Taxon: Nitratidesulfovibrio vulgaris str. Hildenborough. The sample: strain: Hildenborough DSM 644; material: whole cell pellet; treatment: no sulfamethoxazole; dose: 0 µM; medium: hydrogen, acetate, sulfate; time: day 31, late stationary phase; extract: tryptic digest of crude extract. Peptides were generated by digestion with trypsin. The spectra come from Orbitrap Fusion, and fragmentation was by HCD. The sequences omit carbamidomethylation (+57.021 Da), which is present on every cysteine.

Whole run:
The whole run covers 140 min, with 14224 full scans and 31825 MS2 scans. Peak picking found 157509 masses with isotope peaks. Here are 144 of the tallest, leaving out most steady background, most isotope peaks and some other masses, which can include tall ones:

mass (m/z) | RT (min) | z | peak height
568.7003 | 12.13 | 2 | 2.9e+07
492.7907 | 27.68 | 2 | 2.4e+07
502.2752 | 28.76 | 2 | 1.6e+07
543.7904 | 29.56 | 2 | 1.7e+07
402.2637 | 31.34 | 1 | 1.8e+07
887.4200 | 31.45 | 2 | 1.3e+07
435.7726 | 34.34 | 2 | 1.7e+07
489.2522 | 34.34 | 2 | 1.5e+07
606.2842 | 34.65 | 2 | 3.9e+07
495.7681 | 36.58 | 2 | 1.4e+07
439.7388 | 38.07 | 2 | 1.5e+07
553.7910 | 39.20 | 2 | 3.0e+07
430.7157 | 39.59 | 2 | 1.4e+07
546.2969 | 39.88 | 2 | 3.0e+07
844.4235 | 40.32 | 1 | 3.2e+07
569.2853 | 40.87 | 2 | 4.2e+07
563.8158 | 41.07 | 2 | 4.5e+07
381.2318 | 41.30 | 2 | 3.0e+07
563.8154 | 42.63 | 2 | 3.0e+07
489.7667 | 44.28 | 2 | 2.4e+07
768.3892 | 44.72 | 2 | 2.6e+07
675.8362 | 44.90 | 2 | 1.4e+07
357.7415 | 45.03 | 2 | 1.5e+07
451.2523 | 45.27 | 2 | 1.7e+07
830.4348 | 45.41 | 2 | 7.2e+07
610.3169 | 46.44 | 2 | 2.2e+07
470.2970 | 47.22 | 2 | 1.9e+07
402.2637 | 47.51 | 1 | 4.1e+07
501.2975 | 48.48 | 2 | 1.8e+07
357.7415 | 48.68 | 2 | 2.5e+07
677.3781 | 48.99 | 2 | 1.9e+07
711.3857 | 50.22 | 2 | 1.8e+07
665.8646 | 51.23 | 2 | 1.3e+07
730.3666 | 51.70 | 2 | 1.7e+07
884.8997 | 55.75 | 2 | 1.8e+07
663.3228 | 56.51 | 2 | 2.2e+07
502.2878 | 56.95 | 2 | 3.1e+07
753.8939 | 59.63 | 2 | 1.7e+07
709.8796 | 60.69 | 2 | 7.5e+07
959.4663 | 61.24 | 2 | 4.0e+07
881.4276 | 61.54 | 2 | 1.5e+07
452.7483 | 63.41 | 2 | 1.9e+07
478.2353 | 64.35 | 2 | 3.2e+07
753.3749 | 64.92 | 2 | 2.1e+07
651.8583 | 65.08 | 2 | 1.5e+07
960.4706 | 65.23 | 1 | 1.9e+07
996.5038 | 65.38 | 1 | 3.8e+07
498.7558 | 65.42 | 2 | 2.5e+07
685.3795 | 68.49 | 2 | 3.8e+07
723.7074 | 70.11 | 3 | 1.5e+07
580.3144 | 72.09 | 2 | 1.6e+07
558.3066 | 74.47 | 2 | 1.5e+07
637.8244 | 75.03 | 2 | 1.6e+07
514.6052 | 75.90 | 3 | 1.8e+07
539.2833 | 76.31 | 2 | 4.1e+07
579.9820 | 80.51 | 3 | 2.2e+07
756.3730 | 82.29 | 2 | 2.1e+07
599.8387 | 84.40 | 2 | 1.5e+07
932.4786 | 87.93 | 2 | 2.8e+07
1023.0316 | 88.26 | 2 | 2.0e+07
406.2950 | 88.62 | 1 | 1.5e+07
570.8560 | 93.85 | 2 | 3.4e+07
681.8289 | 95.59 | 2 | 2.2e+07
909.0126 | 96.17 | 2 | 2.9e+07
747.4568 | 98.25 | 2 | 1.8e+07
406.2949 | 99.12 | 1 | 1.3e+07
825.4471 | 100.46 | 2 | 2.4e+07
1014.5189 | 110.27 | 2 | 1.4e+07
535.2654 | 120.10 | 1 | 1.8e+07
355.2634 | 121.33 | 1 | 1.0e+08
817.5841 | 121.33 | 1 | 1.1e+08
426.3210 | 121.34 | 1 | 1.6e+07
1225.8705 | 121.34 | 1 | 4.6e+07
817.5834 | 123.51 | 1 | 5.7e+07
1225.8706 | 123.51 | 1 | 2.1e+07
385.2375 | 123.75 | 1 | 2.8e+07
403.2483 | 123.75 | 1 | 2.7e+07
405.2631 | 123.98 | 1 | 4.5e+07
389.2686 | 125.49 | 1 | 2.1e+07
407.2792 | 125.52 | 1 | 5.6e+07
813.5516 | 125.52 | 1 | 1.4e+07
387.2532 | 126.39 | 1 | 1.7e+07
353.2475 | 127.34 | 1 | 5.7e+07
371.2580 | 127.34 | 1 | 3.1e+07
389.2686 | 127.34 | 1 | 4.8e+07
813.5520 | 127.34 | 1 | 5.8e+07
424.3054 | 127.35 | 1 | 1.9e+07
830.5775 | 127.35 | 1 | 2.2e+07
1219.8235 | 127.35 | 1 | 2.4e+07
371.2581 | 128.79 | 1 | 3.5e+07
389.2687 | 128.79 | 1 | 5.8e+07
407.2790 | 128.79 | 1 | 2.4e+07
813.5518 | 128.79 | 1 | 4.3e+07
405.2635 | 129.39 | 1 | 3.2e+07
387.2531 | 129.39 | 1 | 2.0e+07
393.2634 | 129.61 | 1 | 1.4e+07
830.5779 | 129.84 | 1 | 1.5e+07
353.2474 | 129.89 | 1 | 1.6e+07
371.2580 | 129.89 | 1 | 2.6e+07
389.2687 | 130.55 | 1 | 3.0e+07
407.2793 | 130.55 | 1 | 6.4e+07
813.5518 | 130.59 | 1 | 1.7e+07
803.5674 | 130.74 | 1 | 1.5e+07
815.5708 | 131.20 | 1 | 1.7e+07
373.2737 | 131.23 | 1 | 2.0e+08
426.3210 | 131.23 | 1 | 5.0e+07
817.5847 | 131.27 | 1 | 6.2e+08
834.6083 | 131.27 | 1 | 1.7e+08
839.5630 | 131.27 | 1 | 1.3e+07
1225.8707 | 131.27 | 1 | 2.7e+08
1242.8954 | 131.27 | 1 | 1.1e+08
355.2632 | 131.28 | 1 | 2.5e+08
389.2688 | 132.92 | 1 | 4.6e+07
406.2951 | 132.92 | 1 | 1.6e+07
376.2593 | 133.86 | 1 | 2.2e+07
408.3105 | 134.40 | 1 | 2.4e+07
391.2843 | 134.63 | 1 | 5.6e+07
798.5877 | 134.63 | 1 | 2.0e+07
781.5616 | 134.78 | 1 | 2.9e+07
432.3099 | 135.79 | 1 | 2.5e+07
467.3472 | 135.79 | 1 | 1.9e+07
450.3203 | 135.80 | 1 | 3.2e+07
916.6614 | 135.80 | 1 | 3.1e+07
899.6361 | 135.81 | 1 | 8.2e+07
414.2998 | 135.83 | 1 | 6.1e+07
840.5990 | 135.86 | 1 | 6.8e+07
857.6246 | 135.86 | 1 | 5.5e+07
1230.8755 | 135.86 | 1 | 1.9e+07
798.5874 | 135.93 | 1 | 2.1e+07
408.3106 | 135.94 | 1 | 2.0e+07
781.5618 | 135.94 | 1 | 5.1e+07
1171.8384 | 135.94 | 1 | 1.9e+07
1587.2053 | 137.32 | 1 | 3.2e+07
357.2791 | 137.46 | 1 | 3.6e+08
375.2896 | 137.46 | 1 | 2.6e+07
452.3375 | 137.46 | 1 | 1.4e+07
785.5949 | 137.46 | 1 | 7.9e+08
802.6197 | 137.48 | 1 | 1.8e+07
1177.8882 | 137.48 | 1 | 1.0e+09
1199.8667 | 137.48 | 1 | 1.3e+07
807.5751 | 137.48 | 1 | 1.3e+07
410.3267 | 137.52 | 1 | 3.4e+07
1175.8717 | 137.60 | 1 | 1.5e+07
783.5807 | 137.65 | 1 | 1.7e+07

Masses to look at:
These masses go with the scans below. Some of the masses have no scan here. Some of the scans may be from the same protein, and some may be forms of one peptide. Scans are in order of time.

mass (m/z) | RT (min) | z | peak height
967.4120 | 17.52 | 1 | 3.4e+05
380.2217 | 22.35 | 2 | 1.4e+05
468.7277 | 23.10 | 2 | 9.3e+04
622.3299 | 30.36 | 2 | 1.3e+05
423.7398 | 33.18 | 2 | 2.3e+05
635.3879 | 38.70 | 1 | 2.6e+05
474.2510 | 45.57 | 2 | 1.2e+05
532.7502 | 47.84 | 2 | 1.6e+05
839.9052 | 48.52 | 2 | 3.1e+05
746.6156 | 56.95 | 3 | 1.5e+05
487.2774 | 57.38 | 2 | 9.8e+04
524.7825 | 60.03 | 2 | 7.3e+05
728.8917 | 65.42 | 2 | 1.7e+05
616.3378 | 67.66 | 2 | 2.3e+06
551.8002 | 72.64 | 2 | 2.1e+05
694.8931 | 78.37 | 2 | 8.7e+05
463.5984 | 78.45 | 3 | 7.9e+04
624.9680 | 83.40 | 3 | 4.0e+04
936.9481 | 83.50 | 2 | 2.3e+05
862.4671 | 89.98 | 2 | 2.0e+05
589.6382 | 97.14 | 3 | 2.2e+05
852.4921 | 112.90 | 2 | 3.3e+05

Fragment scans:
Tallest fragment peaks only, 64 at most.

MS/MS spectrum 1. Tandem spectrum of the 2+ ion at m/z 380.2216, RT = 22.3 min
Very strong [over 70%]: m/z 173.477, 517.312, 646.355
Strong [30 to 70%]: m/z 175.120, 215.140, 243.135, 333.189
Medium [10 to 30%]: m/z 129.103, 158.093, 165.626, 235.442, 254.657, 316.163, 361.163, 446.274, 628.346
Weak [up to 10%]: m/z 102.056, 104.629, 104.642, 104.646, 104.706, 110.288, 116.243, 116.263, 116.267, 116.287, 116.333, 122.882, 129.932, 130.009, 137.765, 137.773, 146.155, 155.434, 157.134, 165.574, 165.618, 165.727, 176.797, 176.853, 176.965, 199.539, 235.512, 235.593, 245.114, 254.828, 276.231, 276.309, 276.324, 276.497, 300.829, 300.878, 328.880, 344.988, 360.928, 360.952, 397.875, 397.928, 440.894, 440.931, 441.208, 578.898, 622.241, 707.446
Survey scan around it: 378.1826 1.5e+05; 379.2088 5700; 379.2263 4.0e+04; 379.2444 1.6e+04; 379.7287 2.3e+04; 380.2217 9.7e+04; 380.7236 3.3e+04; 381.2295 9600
Ions assigned:
517.312: y5
646.355: y6
215.140: a2
175.120: y1
243.135: b2
333.189: y3
446.274: y4
158.093: y1-NH3
628.346: y6-H2O
316.163: y3-NH3
102.056: E immonium
Proposed sequence: LEALSAR
Posterior probability: 90%
Protein: Probable glycine dehydrogenase (decarboxylating) subunit 1 (gcvPA, Q72C59)

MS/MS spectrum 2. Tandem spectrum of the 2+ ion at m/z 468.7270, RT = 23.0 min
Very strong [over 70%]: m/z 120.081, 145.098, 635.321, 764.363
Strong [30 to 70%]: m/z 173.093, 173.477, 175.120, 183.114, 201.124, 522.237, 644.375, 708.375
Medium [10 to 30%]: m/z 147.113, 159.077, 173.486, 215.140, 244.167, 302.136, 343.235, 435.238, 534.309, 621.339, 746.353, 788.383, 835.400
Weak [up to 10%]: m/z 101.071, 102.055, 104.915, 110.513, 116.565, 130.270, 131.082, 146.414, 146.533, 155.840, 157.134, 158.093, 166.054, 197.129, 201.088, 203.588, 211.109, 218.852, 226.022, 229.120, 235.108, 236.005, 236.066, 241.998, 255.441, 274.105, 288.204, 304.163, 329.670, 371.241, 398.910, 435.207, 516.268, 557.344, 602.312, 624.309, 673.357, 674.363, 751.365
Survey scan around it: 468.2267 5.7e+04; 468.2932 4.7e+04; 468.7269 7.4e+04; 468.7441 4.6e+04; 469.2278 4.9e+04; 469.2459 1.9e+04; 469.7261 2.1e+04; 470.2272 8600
Ions assigned:
764.363: y6
145.098: a2
635.321: y5
173.093: b2
522.237: y4
175.120: y1
302.136: b3
835.400: y7
746.353: y6-H2O
102.055: E immonium
304.163: y2
158.093: y1-NH3
435.207: y3
Proposed sequence: TAELSMER
Posterior probability: 99%
Protein: Probable glycine dehydrogenase (decarboxylating) subunit 1 (gcvPA, Q72C59)

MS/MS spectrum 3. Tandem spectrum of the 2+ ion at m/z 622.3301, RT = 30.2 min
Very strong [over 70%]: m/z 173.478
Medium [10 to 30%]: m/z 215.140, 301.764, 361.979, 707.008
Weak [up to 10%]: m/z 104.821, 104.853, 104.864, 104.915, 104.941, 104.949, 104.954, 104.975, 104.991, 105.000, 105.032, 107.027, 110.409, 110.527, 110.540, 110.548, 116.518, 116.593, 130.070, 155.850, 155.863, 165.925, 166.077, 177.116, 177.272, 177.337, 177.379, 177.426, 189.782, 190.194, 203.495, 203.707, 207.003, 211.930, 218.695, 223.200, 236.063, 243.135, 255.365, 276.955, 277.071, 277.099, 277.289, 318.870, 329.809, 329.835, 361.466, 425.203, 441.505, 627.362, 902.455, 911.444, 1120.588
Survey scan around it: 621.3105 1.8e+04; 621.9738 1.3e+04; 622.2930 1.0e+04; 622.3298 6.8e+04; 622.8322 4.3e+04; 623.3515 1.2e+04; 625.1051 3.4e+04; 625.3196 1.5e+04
Ions assigned:
215.140: a2
243.135: b2
902.455: y8
Proposed sequence: ELVNEQAEIAK
Posterior probability: 40%
Not ruled out: anything else (confidence 60%)
Protein: Chemotaxis protein PomB (pomB, Q72ED9), if the peptide is right

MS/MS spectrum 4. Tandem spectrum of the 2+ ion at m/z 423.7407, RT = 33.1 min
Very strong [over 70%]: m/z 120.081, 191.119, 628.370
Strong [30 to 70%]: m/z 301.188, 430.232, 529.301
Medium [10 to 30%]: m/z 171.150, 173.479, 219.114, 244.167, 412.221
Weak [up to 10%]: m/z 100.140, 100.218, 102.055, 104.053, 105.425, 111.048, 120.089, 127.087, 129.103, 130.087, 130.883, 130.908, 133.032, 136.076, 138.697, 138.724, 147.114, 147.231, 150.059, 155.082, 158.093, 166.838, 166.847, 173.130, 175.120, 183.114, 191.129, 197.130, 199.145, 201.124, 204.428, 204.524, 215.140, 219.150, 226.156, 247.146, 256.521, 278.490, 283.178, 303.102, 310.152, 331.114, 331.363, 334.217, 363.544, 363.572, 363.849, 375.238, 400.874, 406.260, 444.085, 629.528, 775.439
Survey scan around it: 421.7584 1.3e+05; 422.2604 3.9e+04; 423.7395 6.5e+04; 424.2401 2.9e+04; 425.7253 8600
Ions assigned: nothing assigned
Proposed sequence: none found

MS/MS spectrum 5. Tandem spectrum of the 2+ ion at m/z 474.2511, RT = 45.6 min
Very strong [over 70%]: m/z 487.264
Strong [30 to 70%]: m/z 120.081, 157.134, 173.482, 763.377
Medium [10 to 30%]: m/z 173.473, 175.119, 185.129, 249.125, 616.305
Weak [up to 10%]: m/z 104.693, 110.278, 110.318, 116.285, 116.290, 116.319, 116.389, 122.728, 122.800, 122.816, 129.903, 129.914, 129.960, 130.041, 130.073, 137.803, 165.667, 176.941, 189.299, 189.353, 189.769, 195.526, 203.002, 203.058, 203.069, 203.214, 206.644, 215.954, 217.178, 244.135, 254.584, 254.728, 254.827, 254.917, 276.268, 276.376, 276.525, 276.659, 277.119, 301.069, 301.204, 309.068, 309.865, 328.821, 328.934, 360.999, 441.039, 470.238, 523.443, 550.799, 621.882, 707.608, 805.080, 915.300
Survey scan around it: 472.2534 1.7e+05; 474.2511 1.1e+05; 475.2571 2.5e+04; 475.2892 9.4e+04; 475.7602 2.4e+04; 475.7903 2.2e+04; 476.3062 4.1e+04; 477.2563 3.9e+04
Ions assigned:
487.264: y5
763.377: y7
157.134: a2
120.081: F immonium
185.129: b2
175.119: y1
249.125: internal-FE-CO
616.305: y6
470.238: y5-NH3
277.119: internal-FE
244.135: y5^2
Proposed sequence: ALFEPGSAR
Posterior probability: 98%
Protein: Chemotaxis protein PomB (pomB, Q72ED9)

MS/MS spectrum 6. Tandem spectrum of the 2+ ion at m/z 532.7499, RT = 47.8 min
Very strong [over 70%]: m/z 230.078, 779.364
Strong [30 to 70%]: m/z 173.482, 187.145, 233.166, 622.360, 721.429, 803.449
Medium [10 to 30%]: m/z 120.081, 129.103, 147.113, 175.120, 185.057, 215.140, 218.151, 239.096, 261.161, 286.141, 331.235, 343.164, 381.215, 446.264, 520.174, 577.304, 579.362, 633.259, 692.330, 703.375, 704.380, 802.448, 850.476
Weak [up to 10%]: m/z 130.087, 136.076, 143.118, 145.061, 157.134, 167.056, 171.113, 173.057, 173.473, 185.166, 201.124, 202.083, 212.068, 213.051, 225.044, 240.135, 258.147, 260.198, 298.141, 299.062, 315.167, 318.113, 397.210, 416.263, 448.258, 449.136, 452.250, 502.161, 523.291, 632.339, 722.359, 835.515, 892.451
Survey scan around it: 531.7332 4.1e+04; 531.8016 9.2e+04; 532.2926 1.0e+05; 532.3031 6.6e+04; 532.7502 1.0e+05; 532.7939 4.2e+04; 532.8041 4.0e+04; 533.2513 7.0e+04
Ions assigned:
779.364: y7
692.330: y6
577.304: y5
129.103: y1-H2O
147.113: y1
286.141: b3
446.264: y4
331.235: y3
173.057: b2
260.198: y2
258.147: a3
145.061: a2
449.136: internal-SDMD
318.113: internal-MDA
130.087: y1-NH3
892.451: y8
Proposed sequence: DGLSDMDALK
Posterior probability: 99%
Protein: Probable glycine dehydrogenase (decarboxylating) subunit 1 (gcvPA, Q72C59)
Probable second peptide in the scan: FLVATDVAAR (2+, m/z 531.80): y1 175.120, b2 261.161, y4 416.263, y6 632.339, y7 703.375, y8 802.448

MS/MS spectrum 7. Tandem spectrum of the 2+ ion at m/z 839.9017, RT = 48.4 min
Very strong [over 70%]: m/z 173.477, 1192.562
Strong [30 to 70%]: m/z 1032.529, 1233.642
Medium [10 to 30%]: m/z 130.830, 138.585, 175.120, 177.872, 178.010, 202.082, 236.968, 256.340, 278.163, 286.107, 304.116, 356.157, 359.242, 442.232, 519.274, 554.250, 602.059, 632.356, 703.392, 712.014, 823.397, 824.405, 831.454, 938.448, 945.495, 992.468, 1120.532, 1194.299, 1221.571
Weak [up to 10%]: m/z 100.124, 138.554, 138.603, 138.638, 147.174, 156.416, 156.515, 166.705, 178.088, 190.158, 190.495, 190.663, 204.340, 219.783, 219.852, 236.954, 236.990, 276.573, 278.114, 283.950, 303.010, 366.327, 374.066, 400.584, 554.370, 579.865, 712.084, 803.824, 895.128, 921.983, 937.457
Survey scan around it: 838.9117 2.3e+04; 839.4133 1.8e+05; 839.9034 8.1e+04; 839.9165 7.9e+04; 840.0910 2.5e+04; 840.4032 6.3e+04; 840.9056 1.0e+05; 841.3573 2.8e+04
Ions assigned:
1192.562: y10
1032.529: y9
519.274: y4
175.120: y1
703.392: y6
356.157: b4-H2O
945.495: y8
831.454: y7
632.356: y5
359.242: y3
Proposed sequence: ATSNICSNQALCALR
Posterior probability: 99%
Protein: Probable glycine dehydrogenase (decarboxylating) subunit 1 (gcvPA, Q72C59)

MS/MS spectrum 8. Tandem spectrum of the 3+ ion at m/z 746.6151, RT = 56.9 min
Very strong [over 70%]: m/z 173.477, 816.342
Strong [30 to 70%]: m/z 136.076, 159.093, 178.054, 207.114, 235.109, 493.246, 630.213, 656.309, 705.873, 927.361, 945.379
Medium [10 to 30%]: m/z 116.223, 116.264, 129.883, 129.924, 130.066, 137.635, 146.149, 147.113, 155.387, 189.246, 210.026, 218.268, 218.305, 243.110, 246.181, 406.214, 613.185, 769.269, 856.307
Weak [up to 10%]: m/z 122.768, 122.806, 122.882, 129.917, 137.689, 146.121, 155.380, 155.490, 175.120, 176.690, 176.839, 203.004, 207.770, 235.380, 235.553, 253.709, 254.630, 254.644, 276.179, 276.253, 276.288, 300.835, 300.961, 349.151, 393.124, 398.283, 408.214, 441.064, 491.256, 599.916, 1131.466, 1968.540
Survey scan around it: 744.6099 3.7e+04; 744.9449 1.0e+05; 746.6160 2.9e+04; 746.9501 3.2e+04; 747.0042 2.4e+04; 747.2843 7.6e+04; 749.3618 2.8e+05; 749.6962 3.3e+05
Ions assigned: nothing assigned
Proposed sequence: unassigned

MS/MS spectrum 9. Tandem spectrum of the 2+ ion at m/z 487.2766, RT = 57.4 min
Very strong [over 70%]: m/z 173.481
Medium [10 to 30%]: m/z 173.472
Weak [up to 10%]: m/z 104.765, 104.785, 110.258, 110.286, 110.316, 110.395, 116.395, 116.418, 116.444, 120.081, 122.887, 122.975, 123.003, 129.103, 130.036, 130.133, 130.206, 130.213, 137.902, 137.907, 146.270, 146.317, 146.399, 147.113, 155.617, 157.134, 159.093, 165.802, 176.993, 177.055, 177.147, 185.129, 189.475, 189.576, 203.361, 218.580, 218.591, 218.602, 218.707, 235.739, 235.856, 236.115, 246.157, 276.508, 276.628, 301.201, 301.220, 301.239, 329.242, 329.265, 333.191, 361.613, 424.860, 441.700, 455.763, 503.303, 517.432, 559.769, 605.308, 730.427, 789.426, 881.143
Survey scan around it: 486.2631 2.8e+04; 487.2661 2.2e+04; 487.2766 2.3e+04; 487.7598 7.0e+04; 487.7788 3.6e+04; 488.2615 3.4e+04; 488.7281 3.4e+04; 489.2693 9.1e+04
Ions assigned:
246.157: y2
157.134: a2
605.308: y5
789.426: y7
120.081: F immonium
185.129: b2
Proposed sequence: LAALFPDAR
Posterior probability: 85%
Not ruled out: anything else (confidence 15%)
Protein: Uncharacterized protein (DVU_3219, Q725H7)

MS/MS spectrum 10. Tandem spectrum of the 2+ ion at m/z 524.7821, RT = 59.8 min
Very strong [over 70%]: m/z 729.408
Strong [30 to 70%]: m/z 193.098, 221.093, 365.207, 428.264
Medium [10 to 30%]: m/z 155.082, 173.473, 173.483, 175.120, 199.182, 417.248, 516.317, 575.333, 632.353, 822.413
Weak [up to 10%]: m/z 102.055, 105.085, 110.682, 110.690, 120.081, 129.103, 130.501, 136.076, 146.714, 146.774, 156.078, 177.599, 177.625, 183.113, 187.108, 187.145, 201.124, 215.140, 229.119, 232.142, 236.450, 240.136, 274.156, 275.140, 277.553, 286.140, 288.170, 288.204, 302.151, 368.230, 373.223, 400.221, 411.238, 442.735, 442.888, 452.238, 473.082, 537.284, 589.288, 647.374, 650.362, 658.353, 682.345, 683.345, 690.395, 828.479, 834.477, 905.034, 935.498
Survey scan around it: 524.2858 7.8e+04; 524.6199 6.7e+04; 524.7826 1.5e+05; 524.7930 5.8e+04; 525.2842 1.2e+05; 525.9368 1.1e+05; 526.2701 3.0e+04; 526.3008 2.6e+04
Ions assigned:
729.408: y7
365.207: y7^2
428.264: y4
193.098: a2
221.093: b2
632.353: y6
175.120: y1
575.333: y5
155.082: internal-PG
302.151: b3-H2O
120.081: F immonium
136.076: Y immonium
828.479: y8
411.238: y4-NH3
288.170: y5^2
232.142: y2
Proposed sequence: GYVPGFPVGR
Posterior probability: 99%
Protein: Probable glycine dehydrogenase (decarboxylating) subunit 1 (gcvPA, Q72C59)

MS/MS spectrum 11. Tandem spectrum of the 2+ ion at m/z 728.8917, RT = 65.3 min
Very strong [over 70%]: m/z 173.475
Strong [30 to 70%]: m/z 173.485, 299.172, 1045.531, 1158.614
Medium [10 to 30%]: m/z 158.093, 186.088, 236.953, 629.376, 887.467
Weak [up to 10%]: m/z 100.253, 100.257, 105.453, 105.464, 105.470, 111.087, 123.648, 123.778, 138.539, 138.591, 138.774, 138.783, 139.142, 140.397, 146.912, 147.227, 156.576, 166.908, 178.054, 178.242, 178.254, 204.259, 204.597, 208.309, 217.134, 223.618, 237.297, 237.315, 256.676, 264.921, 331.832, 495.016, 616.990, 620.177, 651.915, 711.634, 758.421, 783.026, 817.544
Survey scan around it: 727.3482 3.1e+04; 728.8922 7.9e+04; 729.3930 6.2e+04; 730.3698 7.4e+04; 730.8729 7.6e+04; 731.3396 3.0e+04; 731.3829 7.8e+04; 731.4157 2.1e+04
Ions assigned:
1045.531: y10
299.172: b3
1158.614: y11
158.093: a2
186.088: b2
887.467: y8
629.376: y6
758.421: y7
Proposed sequence: NAIISAEEGGINLR
Posterior probability: 90%
Protein: Chemotaxis protein PomB (pomB, Q72ED9)

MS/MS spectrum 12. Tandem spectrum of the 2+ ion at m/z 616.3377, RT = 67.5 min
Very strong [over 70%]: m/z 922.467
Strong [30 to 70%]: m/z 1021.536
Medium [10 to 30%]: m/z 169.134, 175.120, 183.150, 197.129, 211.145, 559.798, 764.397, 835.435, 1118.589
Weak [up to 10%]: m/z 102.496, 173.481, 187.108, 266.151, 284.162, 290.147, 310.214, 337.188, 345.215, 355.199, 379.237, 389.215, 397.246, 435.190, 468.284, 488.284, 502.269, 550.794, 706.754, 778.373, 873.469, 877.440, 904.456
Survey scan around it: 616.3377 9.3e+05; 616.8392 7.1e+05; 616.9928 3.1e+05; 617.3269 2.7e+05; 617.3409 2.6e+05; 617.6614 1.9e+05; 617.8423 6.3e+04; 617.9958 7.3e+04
Ions assigned:
922.467: y8
1021.536: y9
559.798: y10^2
169.134: internal-PV-CO
764.397: y6
211.145: b2
835.435: y7
183.150: a2
197.129: internal-PV
175.120: y1
1118.589: y10
488.284: y4
284.162: internal-PVS
355.199: internal-PVSA
389.215: y3
550.794: y10-H2O^2
310.214: b3
397.246: b4
266.151: internal-PVS-H2O
904.456: y8-H2O
379.237: b4-H2O
468.284: b5
435.190: internal-SAFE
502.269: y9-H2O^2
290.147: y2
187.108: internal-VS
Proposed sequence: LPVSAFEVVDR
Posterior probability: 99%
Protein: Probable glycine dehydrogenase (decarboxylating) subunit 1 (gcvPA, Q72C59)

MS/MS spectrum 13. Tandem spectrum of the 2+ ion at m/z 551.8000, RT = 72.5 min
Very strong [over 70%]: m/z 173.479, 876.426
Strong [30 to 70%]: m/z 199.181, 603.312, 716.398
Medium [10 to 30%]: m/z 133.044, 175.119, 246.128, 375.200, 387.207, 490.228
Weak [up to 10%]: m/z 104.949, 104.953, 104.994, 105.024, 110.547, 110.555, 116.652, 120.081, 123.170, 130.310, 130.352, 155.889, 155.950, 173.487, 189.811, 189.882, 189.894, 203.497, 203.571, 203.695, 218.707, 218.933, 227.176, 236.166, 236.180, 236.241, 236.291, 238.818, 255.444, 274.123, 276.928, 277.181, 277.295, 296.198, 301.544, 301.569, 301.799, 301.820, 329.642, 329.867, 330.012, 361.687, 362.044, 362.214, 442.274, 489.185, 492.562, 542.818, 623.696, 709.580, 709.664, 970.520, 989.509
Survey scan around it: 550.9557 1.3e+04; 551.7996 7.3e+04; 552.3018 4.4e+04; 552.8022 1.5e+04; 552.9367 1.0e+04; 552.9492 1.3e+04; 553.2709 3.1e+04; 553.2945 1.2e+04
Ions assigned:
876.426: y7
199.181: a2
716.398: y6
603.312: y5
387.207: b3
133.044: C(cam) immonium
175.119: y1
375.200: y3
490.228: y4
989.509: y8
227.176: b2
Proposed sequence: LLCLLDAER
Posterior probability: 99%
Protein: Uncharacterized protein (DVU_3219, Q725H7)

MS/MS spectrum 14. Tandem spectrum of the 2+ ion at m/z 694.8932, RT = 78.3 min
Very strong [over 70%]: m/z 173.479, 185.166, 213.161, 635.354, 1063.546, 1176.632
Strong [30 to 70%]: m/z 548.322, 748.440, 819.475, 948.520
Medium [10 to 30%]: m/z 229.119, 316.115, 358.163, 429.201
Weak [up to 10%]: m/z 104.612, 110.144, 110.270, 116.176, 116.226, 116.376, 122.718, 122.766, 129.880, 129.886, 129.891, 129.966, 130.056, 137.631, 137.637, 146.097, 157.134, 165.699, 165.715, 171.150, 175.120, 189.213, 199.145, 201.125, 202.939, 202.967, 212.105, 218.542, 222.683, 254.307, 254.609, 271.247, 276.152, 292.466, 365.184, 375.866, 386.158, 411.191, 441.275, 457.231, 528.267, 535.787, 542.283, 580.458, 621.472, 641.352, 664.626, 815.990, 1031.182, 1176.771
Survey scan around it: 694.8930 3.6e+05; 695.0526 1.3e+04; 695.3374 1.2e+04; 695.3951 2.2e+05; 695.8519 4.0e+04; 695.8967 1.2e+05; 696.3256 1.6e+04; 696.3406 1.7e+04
Ions assigned:
1063.546: y9
1176.632: y10
635.354: y5
185.166: a2
213.161: b2
819.475: y7
748.440: y6
948.520: y8
548.322: y4
429.201: internal-IDEA
229.119: internal-ID
316.115: internal-DEA
358.163: internal-IDE
175.120: y1
641.352: b6
457.231: internal-VIDE
201.125: internal-LS
441.275: b4
Proposed sequence: LVIDEALSPIYR
Posterior probability: 99%
Protein: Probable glycine dehydrogenase (decarboxylating) subunit 1 (gcvPA, Q72C59)

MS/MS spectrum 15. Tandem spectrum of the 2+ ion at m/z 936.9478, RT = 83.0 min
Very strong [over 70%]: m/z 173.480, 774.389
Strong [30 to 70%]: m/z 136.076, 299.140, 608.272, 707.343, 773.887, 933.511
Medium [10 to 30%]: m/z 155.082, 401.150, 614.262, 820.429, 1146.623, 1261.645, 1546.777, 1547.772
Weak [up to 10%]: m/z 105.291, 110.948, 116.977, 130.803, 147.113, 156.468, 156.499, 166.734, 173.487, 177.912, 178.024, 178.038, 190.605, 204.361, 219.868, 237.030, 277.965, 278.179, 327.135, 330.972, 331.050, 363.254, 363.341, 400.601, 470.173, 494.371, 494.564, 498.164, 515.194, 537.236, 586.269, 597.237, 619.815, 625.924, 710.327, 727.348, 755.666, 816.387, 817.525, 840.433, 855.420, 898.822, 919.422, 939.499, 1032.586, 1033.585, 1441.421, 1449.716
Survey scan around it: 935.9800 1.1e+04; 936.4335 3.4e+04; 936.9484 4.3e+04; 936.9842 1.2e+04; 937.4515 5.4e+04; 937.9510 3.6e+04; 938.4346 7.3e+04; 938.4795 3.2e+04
Ions assigned:
774.389: y14^2 M+1
773.887: y14^2
933.511: y8
299.140: a2
608.272: y5
707.343: y6
136.076: Y immonium
401.150: internal-PGMD
820.429: y7
614.262: internal-PGMDNV
1146.623: y10
155.082: internal-PG
1547.772: y14 M+1
1261.645: y11
1546.777: y14
147.113: y1
537.236: y4
1449.716: y13
1033.585: y9 M+1
1032.586: y9
855.420: y15^2
515.194: internal-PGMDN
327.135: b2
Proposed sequence: YYPGMDNVLLVACTEK
Posterior probability: 99%
Protein: Probable glycine dehydrogenase (decarboxylating) subunit 1 (gcvPA, Q72C59)

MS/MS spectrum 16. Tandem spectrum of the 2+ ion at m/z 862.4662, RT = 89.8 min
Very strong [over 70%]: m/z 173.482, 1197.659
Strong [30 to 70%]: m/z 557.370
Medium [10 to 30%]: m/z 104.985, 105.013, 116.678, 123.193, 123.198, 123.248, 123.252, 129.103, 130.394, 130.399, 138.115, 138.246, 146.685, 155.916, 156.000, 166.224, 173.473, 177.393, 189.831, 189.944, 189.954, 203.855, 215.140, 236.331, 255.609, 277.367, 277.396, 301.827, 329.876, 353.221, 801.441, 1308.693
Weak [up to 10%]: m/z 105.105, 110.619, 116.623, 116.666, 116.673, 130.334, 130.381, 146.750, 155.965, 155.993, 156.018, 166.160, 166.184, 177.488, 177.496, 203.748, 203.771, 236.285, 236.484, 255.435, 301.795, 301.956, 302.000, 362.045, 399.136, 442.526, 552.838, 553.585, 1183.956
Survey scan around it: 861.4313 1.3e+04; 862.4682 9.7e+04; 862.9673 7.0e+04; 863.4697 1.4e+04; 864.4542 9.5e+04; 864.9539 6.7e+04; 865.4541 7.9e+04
Ions assigned:
1197.659: y10
557.370: y5
801.441: y7
1308.693: y11-NH3
215.140: a2
129.103: y1-H2O
Proposed sequence: EIGVQPLWEDPVTLK
Posterior probability: 60%
Not ruled out: anything else (confidence 40%)
Protein: Uncharacterized protein (DVU_3219, Q725H7), if the peptide is right

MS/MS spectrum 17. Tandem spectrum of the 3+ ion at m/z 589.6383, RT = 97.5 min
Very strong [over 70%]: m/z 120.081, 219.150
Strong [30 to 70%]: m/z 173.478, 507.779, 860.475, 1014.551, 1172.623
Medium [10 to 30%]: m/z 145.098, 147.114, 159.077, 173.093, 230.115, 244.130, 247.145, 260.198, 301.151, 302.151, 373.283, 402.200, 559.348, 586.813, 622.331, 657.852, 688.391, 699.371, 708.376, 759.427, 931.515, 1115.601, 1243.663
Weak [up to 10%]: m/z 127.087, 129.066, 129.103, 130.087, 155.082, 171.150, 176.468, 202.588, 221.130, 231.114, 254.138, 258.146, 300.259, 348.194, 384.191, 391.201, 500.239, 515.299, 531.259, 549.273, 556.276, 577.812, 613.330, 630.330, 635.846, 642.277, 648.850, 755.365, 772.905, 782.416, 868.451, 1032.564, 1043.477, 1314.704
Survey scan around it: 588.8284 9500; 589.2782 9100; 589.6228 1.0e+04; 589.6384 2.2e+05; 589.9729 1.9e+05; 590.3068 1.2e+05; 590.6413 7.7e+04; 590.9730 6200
Ions assigned: nothing assigned
Proposed sequence: unassigned

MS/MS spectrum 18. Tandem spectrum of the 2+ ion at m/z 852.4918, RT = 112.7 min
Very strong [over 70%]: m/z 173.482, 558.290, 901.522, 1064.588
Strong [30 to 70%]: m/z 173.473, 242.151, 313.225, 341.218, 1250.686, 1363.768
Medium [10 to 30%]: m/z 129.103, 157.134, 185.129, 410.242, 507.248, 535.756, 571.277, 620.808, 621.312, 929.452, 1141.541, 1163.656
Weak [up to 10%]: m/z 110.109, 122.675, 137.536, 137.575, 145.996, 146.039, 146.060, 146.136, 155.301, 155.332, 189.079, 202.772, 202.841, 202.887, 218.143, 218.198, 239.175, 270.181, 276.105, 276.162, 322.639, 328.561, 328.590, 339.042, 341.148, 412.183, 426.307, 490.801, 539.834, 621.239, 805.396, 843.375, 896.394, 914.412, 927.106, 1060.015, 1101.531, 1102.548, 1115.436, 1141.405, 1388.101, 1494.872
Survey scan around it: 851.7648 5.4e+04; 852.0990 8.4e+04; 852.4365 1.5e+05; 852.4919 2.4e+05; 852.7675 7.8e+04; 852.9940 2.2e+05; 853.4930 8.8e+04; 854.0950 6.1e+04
Ions assigned:
1064.588: y9
901.522: y8
1250.686: y11
1363.768: y12
313.225: a4
341.218: b4
242.151: b3
1163.656: y10
129.103: y1-H2O
157.134: a2
185.129: b2
270.181: internal-LGV
Proposed sequence: ALGVISVYPVMQSVLK
Posterior probability: 90%
Protein: Probable glycine dehydrogenase (decarboxylating) subunit 1 (gcvPA, Q72C59)
Probable second peptide in the scan: TPTGDEEIAVGAVVLATGWQPQDAK (3+, m/z 851.77): y5 558.290, b8 843.375, b9 914.412, y8 929.452, y10 1101.531, b12 1141.541

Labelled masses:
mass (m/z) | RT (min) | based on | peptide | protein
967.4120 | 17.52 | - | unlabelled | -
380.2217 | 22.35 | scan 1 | LEALSAR | gcvPA
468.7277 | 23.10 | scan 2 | TAELSMER | gcvPA
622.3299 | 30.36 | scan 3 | ELVNEQAEIAK (only a guess) | pomB, if the peptide is right
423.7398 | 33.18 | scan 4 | unlabelled | -
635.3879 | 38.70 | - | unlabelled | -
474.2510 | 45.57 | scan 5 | ALFEPGSAR | pomB
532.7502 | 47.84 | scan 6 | DGLSDMDALK | gcvPA
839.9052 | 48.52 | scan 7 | ATSNICSNQALCALR | gcvPA
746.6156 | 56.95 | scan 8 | unlabelled | -
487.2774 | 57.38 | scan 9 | LAALFPDAR | Uncharacterized protein (Q725H7)
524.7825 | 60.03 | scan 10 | GYVPGFPVGR | gcvPA
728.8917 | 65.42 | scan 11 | NAIISAEEGGINLR | pomB
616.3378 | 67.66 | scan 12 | LPVSAFEVVDR | gcvPA
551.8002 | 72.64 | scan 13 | LLCLLDAER | Uncharacterized protein (Q725H7)
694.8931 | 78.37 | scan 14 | LVIDEALSPIYR | gcvPA
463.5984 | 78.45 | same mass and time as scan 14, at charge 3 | LVIDEALSPIYR | gcvPA
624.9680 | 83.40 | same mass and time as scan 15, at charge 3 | YYPGMDNVLLVACTEK | gcvPA
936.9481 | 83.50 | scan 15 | YYPGMDNVLLVACTEK | gcvPA
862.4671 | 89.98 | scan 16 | EIGVQPLWEDPVTLK (uncertain) | Uncharacterized protein (Q725H7), if the peptide is right
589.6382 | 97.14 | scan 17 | unlabelled | -
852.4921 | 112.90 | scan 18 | ALGVISVYPVMQSVLK | gcvPA

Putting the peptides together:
- Scans 1, 2, 6, 7, 10, 12, 14, 15 and 18: 9 peptides of Probable glycine dehydrogenase (decarboxylating) subunit 1 (gcvPA, Q72C59). These scans cover residues 54-60, 153-164, 185-194, 230-245, 319-333, 349-356, 386-396 and 401-426 of its 443 residues.
- Scans 5 and 11: 2 peptides of Chemotaxis protein PomB (pomB, Q72ED9). These scans cover residues 126-139 and 144-152 of its 257 residues. Scan 3 may belong here too.
- Scans 9 and 13: 2 peptides of Uncharacterized protein (DVU_3219, Q725H7). These scans cover residues 58-66 and 175-183 of its 368 residues. Scan 16 may belong here too.